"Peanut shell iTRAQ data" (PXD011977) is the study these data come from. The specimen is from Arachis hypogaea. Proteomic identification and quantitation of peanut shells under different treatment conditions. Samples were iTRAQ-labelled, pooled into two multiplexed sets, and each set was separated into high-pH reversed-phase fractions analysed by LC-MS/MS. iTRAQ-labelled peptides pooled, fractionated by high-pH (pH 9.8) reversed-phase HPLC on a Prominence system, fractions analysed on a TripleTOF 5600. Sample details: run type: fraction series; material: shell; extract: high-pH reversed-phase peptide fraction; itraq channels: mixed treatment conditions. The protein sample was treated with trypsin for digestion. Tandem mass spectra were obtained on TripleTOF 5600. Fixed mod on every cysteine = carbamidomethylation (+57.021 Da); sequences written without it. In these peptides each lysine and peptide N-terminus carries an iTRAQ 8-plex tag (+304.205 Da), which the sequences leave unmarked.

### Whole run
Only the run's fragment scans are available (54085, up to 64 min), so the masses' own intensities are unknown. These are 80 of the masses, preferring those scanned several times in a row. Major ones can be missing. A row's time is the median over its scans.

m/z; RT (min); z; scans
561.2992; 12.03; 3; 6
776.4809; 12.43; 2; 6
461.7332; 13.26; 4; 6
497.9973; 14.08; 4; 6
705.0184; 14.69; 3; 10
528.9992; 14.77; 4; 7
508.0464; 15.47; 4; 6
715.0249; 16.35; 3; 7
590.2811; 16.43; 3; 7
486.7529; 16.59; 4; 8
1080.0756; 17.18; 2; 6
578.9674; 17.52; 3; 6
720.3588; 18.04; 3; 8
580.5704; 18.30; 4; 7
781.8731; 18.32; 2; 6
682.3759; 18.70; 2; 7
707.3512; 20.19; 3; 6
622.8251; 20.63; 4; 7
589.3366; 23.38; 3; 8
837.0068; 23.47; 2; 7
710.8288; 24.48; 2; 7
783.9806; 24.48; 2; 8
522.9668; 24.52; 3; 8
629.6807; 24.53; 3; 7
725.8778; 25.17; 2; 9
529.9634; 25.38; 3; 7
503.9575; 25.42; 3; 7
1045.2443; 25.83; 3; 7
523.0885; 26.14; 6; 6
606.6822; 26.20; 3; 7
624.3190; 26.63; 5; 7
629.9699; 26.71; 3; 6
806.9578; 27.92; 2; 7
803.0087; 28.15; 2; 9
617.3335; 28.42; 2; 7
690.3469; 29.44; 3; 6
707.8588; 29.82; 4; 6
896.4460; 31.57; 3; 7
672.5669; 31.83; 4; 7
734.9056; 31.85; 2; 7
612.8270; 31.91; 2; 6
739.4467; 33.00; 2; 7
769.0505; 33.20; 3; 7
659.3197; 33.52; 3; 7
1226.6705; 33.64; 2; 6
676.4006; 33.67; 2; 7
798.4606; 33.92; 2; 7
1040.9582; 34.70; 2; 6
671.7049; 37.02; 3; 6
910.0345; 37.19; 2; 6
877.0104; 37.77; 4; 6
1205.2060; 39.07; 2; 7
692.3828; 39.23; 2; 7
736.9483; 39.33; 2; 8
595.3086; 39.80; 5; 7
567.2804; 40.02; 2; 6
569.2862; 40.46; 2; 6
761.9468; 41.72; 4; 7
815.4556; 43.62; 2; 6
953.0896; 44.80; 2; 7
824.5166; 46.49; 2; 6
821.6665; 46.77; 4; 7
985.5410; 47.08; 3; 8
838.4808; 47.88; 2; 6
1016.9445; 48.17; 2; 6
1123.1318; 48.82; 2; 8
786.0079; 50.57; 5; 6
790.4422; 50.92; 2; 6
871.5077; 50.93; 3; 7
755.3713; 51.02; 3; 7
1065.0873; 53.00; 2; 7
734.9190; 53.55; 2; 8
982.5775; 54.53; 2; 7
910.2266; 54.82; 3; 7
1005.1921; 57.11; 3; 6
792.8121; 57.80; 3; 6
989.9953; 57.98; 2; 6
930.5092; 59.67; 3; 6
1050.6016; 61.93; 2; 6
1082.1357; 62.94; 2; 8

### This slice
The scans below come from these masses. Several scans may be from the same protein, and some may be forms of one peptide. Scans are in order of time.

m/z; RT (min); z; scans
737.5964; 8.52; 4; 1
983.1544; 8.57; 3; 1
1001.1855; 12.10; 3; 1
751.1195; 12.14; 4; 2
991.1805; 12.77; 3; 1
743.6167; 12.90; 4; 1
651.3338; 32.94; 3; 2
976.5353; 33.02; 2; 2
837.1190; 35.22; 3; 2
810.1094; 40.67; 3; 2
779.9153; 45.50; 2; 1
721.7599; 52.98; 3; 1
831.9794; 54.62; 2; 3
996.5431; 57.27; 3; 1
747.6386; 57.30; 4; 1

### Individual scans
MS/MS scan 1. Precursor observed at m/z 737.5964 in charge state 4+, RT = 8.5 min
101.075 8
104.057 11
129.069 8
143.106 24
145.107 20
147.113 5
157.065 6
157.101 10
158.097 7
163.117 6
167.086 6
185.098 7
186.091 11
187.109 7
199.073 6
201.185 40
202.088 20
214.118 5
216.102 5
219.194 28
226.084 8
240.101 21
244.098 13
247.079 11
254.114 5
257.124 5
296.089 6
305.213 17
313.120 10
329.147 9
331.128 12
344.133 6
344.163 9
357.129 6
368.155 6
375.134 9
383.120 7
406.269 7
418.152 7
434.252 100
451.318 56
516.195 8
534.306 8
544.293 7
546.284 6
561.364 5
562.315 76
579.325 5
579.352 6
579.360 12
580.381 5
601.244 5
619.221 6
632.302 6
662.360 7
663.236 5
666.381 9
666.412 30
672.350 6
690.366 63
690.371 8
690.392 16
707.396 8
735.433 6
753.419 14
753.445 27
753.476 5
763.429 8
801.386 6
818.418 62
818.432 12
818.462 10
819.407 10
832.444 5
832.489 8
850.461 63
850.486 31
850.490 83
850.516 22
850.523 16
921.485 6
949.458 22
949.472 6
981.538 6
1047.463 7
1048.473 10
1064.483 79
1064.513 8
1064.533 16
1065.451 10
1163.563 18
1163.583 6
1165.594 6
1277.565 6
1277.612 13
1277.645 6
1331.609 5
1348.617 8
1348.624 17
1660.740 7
Candidate sequences:
* EQQQMDVNASNESSNMPSSQK (confidence 0.99)
Source protein: Uncharacterized protein (Ahy_A07g036900, A0A445CH97)
Explained peaks:
305.213	whole tag
329.147	internal DVN
375.134	internal QMD
434.252	b1
451.318	y1
544.293	b2-H2O
561.364	y2-H2O
562.315	b2
666.412	y3
672.350	b3-H2O
690.371	b3
735.433	y4-H2O
753.445	y4
818.432	b4
832.489	y5-H2O
850.490	y5
949.472	b5
981.538	y6
1047.463	b6-NH3
1064.513	b6
1163.563	b7
1165.594	y8-NH3
1277.612	b8
1331.609	b9-NH3
1348.624	b9
1660.740	b12-H2O

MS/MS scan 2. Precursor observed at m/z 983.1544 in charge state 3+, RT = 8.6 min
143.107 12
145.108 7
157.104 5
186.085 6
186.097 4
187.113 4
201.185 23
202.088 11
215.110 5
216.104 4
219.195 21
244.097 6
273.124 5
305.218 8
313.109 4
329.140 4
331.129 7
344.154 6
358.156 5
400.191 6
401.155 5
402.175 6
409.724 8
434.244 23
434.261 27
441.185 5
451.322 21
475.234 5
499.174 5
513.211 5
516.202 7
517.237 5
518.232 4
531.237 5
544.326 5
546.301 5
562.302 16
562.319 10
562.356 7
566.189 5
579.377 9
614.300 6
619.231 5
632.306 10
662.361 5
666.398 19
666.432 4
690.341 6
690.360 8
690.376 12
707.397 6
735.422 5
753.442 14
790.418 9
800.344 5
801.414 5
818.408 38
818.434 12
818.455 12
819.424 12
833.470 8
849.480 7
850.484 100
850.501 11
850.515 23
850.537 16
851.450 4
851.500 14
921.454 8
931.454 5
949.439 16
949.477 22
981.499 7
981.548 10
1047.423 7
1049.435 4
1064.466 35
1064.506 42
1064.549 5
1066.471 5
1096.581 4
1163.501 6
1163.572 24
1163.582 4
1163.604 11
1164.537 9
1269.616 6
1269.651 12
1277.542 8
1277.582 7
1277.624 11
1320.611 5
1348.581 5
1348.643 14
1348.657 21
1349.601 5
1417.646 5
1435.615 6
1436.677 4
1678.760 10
The same neutral mass as scan 1, in a different charge state and at about the same time. The peaks in common include scan 1's b7, b8, b9, y1, y3, y4, y5 and y6.
Candidate sequences:
* EQQQMDVNASNESSNMPSSQK (confidence 0.99)
Source protein: Uncharacterized protein (Ahy_A07g036900, A0A445CH97)
Explained peaks:
331.129	internal SNE
434.261	b1
451.322	y1
562.319	b2
562.356	y2-NH3
579.377	y2
666.398	y3
690.376	b3
735.422	y4-H2O
753.442	y4
801.414	b4-NH3
818.434	b4
833.470	y5-NH3
850.501	y5
931.454	b5-H2O
949.477	b5
981.548	y6
1064.506	b6
1163.572	b7
1269.651	y9
1277.624	b8
1348.643	b9
1417.646	b10-H2O
1678.760	b12

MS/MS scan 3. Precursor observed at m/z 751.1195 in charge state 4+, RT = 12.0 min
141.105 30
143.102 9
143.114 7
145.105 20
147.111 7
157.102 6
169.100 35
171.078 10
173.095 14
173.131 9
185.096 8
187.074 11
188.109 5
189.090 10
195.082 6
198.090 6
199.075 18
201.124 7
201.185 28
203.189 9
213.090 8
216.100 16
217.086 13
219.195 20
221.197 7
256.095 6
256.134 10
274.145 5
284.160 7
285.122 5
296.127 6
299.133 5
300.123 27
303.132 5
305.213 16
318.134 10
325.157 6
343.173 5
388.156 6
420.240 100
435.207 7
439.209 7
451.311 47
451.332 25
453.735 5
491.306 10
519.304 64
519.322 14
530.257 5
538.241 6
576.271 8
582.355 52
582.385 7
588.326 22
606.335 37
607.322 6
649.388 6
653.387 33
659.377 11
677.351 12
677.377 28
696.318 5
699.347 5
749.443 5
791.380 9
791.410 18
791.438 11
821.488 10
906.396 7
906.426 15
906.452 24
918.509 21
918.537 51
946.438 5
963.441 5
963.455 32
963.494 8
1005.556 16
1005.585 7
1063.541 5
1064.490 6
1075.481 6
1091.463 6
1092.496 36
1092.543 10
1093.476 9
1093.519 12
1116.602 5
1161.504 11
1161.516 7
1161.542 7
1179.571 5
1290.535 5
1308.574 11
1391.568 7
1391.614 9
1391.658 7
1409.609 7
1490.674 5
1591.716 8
Candidate sequences:
* DVSANDGESETVTATSQSPAPAMK (confidence 0.99)
Source protein: a variant or close relative of Enhancer of mRNA-decapping protein 4 WD40 repeat region domain-containing protein (Ahy_B04g069650, A0A444ZD55)
Explained peaks:
305.213	whole tag
420.240	b1
451.311	y1
491.306	a2
519.304	b2
582.355	y2
588.326	b3-H2O
606.335	b3
653.387	y3
659.377	b4-H2O
677.377	b4
791.410	b5
821.488	y5
906.452	b6
918.537	y6
946.438	b7-NH3
963.455	b7
1005.556	y7
1075.481	b8-NH3
1092.496	b8
1116.602	y8-NH3
1161.542	b9-H2O
1308.574	b10
1391.614	b11-H2O
1409.609	b11
1490.674	b12-H2O
1591.716	b13-H2O

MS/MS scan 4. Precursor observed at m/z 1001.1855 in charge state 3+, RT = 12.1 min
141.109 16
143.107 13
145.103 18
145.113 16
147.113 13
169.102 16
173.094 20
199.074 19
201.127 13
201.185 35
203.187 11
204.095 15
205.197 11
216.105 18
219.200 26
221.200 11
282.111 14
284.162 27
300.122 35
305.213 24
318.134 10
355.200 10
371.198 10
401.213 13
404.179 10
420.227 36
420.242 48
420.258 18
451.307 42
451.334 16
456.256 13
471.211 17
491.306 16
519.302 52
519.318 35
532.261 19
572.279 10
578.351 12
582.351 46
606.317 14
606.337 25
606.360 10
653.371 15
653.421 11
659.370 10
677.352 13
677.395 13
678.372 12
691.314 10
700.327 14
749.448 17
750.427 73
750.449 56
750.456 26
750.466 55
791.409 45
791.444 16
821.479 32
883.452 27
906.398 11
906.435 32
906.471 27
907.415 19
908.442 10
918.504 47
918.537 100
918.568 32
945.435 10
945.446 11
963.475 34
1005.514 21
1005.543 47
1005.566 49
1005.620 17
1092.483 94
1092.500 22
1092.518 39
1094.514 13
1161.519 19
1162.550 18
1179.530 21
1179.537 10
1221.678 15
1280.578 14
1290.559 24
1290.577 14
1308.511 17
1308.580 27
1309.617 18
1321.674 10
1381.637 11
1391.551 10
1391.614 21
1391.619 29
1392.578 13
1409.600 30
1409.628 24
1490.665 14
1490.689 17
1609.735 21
Same neutral mass as scan 3, in a different charge state and at about the same time. Shared peaks include scan 3's b7, b8, b10, b11, y2, y5, y6 and y7.
Candidate sequences:
* DVSANDGESETVTATSQSPAPAMK (confidence 0.99)
Source protein: a variant or close relative of Enhancer of mRNA-decapping protein 4 WD40 repeat region domain-containing protein (Ahy_B04g069650, A0A444ZD55)
Explained peaks:
305.213	whole tag
420.242	b1
491.306	a2
519.302	b2
578.351	a3
582.351	y2
606.337	b3
659.370	b4-H2O
750.449	y4
791.409	b5
821.479	y5
906.435	b6
918.537	y6
945.446	b7-H2O
963.475	b7
1005.566	y7
1092.518	b8
1161.519	b9-H2O
1179.537	b9
1280.578	a10
1290.577	b10-H2O
1308.580	b10
1381.637	a11
1391.619	b11-H2O
1409.628	b11
1490.689	b12-H2O
1609.735	b13

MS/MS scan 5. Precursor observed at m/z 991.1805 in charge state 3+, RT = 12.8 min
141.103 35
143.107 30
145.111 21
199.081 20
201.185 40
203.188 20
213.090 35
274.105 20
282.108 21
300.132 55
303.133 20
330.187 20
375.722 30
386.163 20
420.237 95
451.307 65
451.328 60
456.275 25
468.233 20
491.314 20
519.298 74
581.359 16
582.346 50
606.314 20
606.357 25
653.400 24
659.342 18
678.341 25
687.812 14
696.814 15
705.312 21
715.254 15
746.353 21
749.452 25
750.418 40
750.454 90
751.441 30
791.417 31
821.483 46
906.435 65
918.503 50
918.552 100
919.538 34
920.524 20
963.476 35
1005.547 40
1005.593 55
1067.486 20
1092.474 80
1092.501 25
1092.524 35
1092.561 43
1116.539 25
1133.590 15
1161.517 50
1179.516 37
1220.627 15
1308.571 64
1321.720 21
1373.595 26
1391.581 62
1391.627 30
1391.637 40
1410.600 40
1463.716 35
Candidate sequences:
* DVSANDGESETVAATSQSPAPAMK (confidence 0.99)
Source protein: Enhancer of mRNA-decapping protein 4 WD40 repeat region domain-containing protein (Ahy_B04g069650, A0A444ZD55)
Explained peaks:
274.105	internal GES
375.722	y4^2
420.237	b1
491.314	a2
519.298	b2
653.400	y3
750.454	y4
791.417	b5
821.483	y5
906.435	b6
918.552	y6
963.476	b7
1092.501	b8
1161.517	b9-H2O
1308.571	b10
1321.720	y10
1391.627	b11-H2O

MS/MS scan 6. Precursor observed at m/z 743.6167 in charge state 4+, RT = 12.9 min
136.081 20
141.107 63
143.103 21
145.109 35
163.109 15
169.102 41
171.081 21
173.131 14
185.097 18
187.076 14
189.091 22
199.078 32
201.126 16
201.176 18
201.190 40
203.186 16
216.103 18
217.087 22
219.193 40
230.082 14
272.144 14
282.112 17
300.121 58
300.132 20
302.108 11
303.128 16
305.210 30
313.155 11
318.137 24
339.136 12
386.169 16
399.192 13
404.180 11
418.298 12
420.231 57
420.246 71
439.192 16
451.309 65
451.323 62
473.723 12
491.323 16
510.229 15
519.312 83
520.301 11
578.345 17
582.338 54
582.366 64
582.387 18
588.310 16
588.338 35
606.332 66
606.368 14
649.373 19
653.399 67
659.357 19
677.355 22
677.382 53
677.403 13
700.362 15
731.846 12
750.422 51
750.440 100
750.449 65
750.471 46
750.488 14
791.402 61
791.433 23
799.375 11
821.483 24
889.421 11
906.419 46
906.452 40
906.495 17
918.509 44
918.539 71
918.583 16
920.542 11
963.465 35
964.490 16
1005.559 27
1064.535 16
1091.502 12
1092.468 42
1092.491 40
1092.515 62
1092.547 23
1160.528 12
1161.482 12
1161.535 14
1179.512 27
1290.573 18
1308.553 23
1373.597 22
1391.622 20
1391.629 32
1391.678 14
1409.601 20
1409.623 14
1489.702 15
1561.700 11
The same neutral mass as scan 5, at another charge and at about the same time. Shared peaks include that scan's b5, b6, b7, b8, y3, y4, y5 and y6.
Candidate sequences:
* DVSANDGESETVAATSQSPAPAMK (confidence 0.99)
Source protein: Enhancer of mRNA-decapping protein 4 WD40 repeat region domain-containing protein (Ahy_B04g069650, A0A444ZD55)
Explained peaks:
404.180	internal TSQS
420.246	b1
451.323	y1
519.312	b2
578.345	a3
582.366	y2
588.338	b3-H2O
606.332	b3
653.399	y3
659.357	b4-H2O
677.382	b4
750.449	y4
791.433	b5
821.483	y5
889.421	b6-NH3
906.452	b6
918.539	y6
963.465	b7
1005.559	y7
1092.515	b8
1161.535	b9-H2O
1290.573	b10-H2O
1391.622	b11-H2O
1409.623	b11
1561.700	b13-H2O

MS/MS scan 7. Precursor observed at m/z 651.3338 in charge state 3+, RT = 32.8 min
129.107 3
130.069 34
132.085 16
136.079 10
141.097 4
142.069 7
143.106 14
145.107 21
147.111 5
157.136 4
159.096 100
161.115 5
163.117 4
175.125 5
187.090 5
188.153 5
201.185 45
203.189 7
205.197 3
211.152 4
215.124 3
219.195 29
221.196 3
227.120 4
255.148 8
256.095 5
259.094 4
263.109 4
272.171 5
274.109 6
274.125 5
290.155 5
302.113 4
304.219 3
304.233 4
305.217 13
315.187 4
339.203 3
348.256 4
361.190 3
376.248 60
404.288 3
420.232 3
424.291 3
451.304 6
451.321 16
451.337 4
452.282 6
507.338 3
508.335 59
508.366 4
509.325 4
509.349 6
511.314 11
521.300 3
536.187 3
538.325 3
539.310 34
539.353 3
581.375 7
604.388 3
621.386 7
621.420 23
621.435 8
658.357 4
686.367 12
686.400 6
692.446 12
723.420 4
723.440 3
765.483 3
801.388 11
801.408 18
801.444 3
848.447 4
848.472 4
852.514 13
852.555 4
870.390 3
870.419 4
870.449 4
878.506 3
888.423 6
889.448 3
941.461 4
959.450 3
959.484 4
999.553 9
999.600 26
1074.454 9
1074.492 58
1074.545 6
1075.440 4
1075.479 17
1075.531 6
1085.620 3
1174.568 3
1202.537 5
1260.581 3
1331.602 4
Candidate sequences:
* AYFDSADWALGK (confidence 0.99)
Source protein: Uncharacterized protein (Ahy_A07g036900, A0A445CH97)
Explained peaks:
348.256	a1
376.248	b1
451.321	y1
508.335	y2
511.314	a2
521.300	b2-H2O
539.310	b2
604.388	y3-NH3
621.420	y3
686.367	b3
692.446	y4
801.408	b4
870.419	b5-H2O
888.423	b5
941.461	b6-H2O
959.484	b6
1074.492	b7
1260.581	b8
1331.602	b9

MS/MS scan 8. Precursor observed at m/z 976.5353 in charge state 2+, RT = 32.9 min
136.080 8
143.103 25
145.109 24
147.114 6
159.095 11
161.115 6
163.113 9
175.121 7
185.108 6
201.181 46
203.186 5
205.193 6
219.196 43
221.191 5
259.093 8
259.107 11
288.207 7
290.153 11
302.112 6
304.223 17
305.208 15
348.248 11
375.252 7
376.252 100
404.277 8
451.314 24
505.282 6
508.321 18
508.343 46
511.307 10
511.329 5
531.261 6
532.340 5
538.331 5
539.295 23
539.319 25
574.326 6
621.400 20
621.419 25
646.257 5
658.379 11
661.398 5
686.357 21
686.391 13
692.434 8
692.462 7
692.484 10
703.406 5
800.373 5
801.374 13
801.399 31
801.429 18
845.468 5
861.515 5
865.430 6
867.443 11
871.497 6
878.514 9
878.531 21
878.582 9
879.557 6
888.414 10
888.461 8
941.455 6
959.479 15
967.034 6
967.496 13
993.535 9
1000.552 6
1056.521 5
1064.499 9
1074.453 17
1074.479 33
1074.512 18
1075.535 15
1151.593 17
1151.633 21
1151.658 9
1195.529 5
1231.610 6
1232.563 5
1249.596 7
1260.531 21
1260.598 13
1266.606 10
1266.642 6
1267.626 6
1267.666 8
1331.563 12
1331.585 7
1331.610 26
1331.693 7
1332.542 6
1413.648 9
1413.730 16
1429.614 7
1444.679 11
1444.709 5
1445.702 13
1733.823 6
The same neutral mass as scan 7, at another charge and at about the same time. Shared peaks include scan 7's b6, b7, b8, b9, y1, y2, y3 and y4.
Candidate sequences:
* AYFDSADWALGK (confidence 0.99)
Source protein: Uncharacterized protein (Ahy_A07g036900, A0A445CH97)
Explained peaks:
348.248	a1
376.252	b1
451.314	y1
508.343	y2
539.319	b2
621.419	y3
658.379	a3
686.391	b3
692.462	y4
801.399	b4
861.515	y5-NH3
878.531	y5
941.455	b6-H2O
959.479	b6
1074.512	b7
1151.633	y8
1260.598	b8
1266.642	y9
1331.610	b9
1413.730	y10
1444.709	b10

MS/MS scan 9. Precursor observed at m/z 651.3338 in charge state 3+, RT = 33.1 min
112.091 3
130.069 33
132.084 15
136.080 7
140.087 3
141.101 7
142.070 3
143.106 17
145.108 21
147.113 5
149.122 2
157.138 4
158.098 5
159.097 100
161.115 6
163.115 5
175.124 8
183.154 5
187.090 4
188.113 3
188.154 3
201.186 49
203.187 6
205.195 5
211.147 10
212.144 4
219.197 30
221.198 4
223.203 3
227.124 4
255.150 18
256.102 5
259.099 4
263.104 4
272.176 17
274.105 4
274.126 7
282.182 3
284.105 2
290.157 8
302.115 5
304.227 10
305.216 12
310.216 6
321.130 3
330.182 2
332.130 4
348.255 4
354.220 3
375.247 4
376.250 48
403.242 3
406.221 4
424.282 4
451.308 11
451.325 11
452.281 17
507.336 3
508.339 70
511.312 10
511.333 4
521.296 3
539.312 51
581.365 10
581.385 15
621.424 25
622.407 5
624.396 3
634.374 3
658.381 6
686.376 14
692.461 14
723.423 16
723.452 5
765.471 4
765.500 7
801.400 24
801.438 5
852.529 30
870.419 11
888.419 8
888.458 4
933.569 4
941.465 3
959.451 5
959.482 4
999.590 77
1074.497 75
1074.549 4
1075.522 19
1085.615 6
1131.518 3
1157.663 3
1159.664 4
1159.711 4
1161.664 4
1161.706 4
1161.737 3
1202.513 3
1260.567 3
The same precursor as scan 7 and at about the same time. Shared peaks include that scan's b4, b6, b7, b8, y1, y2, y3 and y4.
Candidate sequences:
* AYFDSADWALGK (confidence 0.99)
Source protein: Uncharacterized protein (Ahy_A07g036900, A0A445CH97)
Explained peaks:
274.105	internal DSA
348.255	a1
376.250	b1
451.325	y1
508.339	y2
511.312	a2
521.296	b2-H2O
539.312	b2
621.424	y3
658.381	a3
686.376	b3
692.461	y4
801.400	b4
870.419	b5-H2O
941.465	b6-H2O
959.482	b6
1074.497	b7
1260.567	b8

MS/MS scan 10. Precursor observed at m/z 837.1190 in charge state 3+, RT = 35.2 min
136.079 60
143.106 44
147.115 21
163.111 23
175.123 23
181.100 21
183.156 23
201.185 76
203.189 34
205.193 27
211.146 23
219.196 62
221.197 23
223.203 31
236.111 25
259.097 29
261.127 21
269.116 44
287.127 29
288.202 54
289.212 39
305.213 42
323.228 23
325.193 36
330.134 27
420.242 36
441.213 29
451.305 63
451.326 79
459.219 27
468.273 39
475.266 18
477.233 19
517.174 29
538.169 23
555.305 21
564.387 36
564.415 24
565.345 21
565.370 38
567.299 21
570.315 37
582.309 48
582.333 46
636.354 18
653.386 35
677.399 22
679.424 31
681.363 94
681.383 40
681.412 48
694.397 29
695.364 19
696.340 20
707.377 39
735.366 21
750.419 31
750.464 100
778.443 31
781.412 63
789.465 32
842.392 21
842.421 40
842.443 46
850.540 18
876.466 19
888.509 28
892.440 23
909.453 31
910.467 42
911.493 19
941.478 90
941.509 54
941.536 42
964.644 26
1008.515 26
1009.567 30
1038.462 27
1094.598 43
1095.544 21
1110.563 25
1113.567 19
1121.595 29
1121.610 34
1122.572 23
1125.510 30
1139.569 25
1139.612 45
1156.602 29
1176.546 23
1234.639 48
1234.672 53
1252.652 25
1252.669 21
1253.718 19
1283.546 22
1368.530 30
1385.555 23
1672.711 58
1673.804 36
Candidate sequences:
* YNVPYPTLYALESENK (confidence 0.99)
Source protein: Glutathione S-transferase 3, mitochondrial (Ahy_B07g087450, A0A444YC66)
Explained peaks:
305.213	whole tag
451.326	y1
468.273	b1
565.370	y2
582.309	b2
653.386	a3
681.363	y15^3
681.383	b3
694.397	y3
778.443	b4
910.467	y5
941.509	b5
1094.598	y7
1121.595	b7-H2O
1122.572	b7-NH3
1139.612	b7
1234.672	b8-H2O
1252.669	b8

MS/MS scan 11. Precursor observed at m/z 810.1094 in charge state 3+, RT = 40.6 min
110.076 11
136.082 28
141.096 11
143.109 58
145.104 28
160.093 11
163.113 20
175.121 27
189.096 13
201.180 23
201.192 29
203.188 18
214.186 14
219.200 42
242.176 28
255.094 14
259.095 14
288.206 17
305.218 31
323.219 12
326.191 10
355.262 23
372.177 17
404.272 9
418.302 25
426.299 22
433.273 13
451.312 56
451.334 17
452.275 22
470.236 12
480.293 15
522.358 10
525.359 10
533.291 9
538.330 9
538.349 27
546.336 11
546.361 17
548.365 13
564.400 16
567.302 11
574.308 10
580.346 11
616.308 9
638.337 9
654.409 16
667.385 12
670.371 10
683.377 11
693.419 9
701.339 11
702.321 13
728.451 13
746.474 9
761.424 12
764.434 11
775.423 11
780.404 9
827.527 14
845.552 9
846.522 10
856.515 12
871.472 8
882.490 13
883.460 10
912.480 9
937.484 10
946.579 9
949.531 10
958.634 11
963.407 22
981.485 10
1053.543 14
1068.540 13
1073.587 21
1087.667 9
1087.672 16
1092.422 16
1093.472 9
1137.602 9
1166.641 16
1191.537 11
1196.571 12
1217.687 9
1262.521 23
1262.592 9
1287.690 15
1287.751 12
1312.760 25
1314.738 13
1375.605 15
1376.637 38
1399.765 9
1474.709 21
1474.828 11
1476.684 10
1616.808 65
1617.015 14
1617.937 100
Candidate sequences:
* LQLSVLEEAMQSQESK (confidence 0.90)
Source protein: a variant or close relative of WIT1/2 N-terminal helical bundle domain-containing protein (Ahy_A03g016214, A0A445E2K3)
Explained peaks:
418.302	b1
451.312	y1
538.349	y2
546.361	b2
667.385	y3
728.451	b4-H2O
746.474	b4
827.527	b5-H2O
845.552	b5
882.490	y5
958.634	b6
1087.667	b7
1287.751	b9

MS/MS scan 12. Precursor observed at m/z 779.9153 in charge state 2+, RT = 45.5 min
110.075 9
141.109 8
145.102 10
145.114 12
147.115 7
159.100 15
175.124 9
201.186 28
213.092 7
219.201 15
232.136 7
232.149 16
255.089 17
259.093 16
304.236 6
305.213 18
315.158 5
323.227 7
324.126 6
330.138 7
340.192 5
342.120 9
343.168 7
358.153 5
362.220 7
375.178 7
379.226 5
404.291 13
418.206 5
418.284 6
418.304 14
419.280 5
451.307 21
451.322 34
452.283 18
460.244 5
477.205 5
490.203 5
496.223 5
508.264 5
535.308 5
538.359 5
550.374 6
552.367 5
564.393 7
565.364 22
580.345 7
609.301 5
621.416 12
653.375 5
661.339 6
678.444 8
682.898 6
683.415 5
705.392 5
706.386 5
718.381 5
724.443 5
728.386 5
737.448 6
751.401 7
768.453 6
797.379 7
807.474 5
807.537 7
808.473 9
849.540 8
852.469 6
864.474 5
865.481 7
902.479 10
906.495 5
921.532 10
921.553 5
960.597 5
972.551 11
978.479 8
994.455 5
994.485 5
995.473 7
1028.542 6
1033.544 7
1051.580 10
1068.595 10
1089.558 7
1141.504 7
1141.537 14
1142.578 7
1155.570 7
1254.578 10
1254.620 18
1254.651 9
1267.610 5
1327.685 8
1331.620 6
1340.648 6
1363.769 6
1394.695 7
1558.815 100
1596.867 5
Candidate sequences:
* LFGWGYLADGR (confidence 0.90)
Source protein: RCC1-like domain-containing protein (Ahy_Scaffold1g106750, A0A444WRX0)
Explained peaks:
232.136	y2
305.213	whole tag
330.138	y3-NH3
418.206	y4
418.304	b1
565.364	b2
808.473	b4
865.481	b5
994.485	y9
1028.542	b6
1141.537	y10
1327.685	b9

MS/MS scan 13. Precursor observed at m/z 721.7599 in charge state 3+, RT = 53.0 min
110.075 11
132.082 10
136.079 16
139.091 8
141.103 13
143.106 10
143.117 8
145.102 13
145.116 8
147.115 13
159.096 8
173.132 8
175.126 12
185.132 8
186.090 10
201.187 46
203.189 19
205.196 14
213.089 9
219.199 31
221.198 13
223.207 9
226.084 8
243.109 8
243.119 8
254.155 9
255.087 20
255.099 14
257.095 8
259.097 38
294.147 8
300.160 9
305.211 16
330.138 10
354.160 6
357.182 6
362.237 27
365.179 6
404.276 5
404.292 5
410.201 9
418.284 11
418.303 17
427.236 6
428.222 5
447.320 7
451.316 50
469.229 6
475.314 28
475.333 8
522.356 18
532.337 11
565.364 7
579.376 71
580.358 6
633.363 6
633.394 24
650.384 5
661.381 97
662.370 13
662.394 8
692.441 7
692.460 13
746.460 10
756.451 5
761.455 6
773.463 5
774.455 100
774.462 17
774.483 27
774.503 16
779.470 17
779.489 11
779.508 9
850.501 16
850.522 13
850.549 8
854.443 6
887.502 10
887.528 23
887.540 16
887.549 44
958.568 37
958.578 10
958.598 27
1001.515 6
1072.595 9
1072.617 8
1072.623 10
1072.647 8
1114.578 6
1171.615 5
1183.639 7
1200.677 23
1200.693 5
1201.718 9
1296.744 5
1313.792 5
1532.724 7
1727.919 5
Candidate sequences:
* GIGEILANQLASLGAK (confidence 0.99)
Source protein: Ketoreductase domain-containing protein (Ahy_B04g073640, A0A444ZR16)
Explained peaks:
305.211	whole tag
362.237	b1
447.320	a2
451.316	y1
475.314	b2
522.356	y2
532.337	b3
579.376	y3
661.381	b4
692.460	y4
756.451	b5-H2O
774.462	b5
779.489	y5
850.522	y6
887.549	b6
958.578	b7
1072.623	b8
1183.639	b9-NH3
1200.693	b9
1296.744	b10-NH3
1313.792	b10

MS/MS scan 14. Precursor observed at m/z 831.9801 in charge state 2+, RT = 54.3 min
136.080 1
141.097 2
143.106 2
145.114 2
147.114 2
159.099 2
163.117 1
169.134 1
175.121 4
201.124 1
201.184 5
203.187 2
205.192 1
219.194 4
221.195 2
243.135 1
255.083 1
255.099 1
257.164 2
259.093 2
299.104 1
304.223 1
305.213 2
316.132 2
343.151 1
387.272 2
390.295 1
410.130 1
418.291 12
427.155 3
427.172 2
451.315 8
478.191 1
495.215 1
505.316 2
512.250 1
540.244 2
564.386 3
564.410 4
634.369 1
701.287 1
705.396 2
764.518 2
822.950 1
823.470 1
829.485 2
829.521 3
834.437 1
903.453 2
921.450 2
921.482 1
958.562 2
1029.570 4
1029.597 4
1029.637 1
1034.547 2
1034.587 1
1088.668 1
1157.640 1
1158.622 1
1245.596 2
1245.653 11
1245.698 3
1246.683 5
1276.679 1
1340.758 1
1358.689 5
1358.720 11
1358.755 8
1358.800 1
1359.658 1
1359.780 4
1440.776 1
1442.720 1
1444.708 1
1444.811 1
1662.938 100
Candidate sequences:
* LSEAESLLEIVR (confidence 0.99)
Source protein: WIT1/2 N-terminal helical bundle domain-containing protein (Ahy_A03g016214, A0A445E2K3)
Explained peaks:
175.121	y1
257.164	y2-NH3
305.213	whole tag
387.272	y3
390.295	a1
418.291	b1
634.369	b3
705.396	b4
823.470	parent-NH3^2
829.521	y7
834.437	b5
921.482	b6
958.562	y8
1029.597	y9
1034.587	b7
1158.622	y10
1245.653	y11
1276.679	b9

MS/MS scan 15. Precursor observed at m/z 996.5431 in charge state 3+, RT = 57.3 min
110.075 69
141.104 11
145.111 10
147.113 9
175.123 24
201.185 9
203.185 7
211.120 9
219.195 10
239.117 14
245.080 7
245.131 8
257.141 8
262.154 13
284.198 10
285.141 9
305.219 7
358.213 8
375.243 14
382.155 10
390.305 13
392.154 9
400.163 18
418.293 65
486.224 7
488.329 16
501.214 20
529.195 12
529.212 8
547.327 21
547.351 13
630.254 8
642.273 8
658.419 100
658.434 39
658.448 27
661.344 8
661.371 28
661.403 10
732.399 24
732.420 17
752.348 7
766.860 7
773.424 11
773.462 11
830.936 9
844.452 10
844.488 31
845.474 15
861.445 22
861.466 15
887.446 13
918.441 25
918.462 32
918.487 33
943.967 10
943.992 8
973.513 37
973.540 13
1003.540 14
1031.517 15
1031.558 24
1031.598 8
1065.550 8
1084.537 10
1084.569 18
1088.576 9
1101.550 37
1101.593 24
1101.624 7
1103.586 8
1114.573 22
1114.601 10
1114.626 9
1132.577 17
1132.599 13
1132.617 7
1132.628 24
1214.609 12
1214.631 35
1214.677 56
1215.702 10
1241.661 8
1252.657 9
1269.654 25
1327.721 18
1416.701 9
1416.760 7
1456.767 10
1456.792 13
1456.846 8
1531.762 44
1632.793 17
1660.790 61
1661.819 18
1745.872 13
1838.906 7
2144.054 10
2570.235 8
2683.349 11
Candidate sequences:
* IENAEGLTHFDEILQEADGIILSR (confidence 0.99)
Source protein: Pyruvate kinase (Ahy_A06g028343, A0A445CQU6)
Explained peaks:
262.154	y2
284.198	internal GII
358.213	y3-NH3
390.305	a1
400.163	internal HFD
418.293	b1
658.419	y6
661.371	b3
732.420	b4
773.462	y7
844.452	b5-NH3
844.488	y8
861.466	b5
887.446	b13^2
918.487	b6
943.992	b14^2
973.540	y9
1031.558	b7
1084.569	y10-NH3
1101.593	y10
1114.601	b8-H2O
1132.617	b8
1214.677	y11
1252.657	b9-NH3
1269.654	b9
1416.760	b10
1456.792	y13
1531.762	b11
1660.790	b12
1838.906	y16-NH3
2144.054	b16
2570.235	y23

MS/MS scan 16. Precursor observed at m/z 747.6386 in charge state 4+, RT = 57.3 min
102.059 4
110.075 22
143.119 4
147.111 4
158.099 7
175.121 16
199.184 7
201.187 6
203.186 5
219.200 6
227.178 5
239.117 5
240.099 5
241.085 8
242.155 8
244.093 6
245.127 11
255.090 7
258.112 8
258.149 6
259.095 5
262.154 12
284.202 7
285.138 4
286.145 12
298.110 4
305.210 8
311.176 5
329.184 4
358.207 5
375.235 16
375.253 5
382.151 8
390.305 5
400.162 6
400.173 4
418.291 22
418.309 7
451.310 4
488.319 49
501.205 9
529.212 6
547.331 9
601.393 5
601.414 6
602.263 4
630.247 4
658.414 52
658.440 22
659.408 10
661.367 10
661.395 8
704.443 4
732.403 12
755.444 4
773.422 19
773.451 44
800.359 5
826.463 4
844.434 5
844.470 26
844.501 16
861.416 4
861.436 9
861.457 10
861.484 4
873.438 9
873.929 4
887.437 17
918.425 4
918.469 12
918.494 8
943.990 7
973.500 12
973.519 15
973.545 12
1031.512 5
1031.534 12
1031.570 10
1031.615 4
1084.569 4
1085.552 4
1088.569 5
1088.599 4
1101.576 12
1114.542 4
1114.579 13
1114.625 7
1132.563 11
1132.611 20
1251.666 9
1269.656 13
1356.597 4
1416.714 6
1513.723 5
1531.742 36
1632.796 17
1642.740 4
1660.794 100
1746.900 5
Same neutral mass as scan 15, at another charge and at about the same time. The peaks in common include that scan's b13^2, b14^2, y2, y6, y7, y8, y9 and y10.
Candidate sequences:
* IENAEGLTHFDEILQEADGIILSR (confidence 0.99)
Source protein: Pyruvate kinase (Ahy_A06g028343, A0A445CQU6)
Explained peaks:
175.121	y1
244.093	internal EN
245.127	y2-NH3
262.154	y2
305.210	whole tag
358.207	y3-NH3
375.235	y3
390.305	a1
400.162	internal HFD
418.291	b1
488.319	y4
501.205	internal THFD
547.331	b2
601.393	y5
658.414	y6
661.395	b3
732.403	b4
755.444	y7-H2O
773.451	y7
826.463	y8-H2O
844.434	b5-NH3
844.501	y8
861.457	b5
887.437	b13^2
918.494	b6
943.990	b14^2
973.519	y9
1031.570	b7
1084.569	y10-NH3
1101.576	y10
1114.625	b8-H2O
1132.611	b8
1251.666	b9-H2O
1269.656	b9
1416.714	b10
1513.723	b11-H2O
1531.742	b11
1660.794	b12

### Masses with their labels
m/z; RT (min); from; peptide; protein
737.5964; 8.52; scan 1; EQQQMDVNASNESSNMPSSQK; Uncharacterized protein (A0A445CH97)
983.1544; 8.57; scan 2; EQQQMDVNASNESSNMPSSQK; Uncharacterized protein (A0A445CH97)
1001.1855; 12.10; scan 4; DVSANDGESETVTATSQSPAPAMK; a variant or close relative of Enhancer of mRNA-decapping protein 4 WD40 repeat region domain-containing protein (A0A444ZD55)
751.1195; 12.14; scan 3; DVSANDGESETVTATSQSPAPAMK; a variant or close relative of Enhancer of mRNA-decapping protein 4 WD40 repeat region domain-containing protein (A0A444ZD55)
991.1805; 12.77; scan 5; DVSANDGESETVAATSQSPAPAMK; Enhancer of mRNA-decapping protein 4 WD40 repeat region domain-containing protein (A0A444ZD55)
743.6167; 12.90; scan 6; DVSANDGESETVAATSQSPAPAMK; Enhancer of mRNA-decapping protein 4 WD40 repeat region domain-containing protein (A0A444ZD55)
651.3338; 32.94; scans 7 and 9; AYFDSADWALGK; Uncharacterized protein (A0A445CH97)
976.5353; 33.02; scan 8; AYFDSADWALGK; Uncharacterized protein (A0A445CH97)
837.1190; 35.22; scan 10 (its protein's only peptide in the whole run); YNVPYPTLYALESENK; Glutathione S-transferase 3, mitochondrial (A0A444YC66) (rests on one peptide)
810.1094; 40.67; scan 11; LQLSVLEEAMQSQESK; a variant or close relative of WIT1/2 N-terminal helical bundle domain-containing protein (A0A445E2K3)
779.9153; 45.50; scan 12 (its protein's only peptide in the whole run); LFGWGYLADGR; RCC1-like domain-containing protein (A0A444WRX0) (rests on one peptide)
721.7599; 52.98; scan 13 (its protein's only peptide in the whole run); GIGEILANQLASLGAK; Ketoreductase domain-containing protein (A0A444ZR16) (rests on one peptide)
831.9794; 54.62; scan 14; LSEAESLLEIVR; WIT1/2 N-terminal helical bundle domain-containing protein (A0A445E2K3)
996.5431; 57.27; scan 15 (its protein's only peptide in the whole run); IENAEGLTHFDEILQEADGIILSR; Pyruvate kinase (A0A445CQU6) (rests on one peptide)
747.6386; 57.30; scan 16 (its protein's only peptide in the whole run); IENAEGLTHFDEILQEADGIILSR; Pyruvate kinase (A0A445CQU6) (rests on one peptide)

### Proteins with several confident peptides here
- Scans 1, 2, 7, 8 and 9: 2 peptides of Uncharacterized protein (Ahy_A07g036900, A0A445CH97). These scans cover residues 155-175 and 203-214 of its 375 residues.
- Scans 3, 4, 5 and 6: 2 peptides of Enhancer of mRNA-decapping protein 4 WD40 repeat region domain-containing protein (Ahy_B04g069650, A0A444ZD55) or of its close relatives.
- Scans 11 and 14: 2 peptides of WIT1/2 N-terminal helical bundle domain-containing protein (Ahy_A03g016214, A0A445E2K3) or of its close relatives.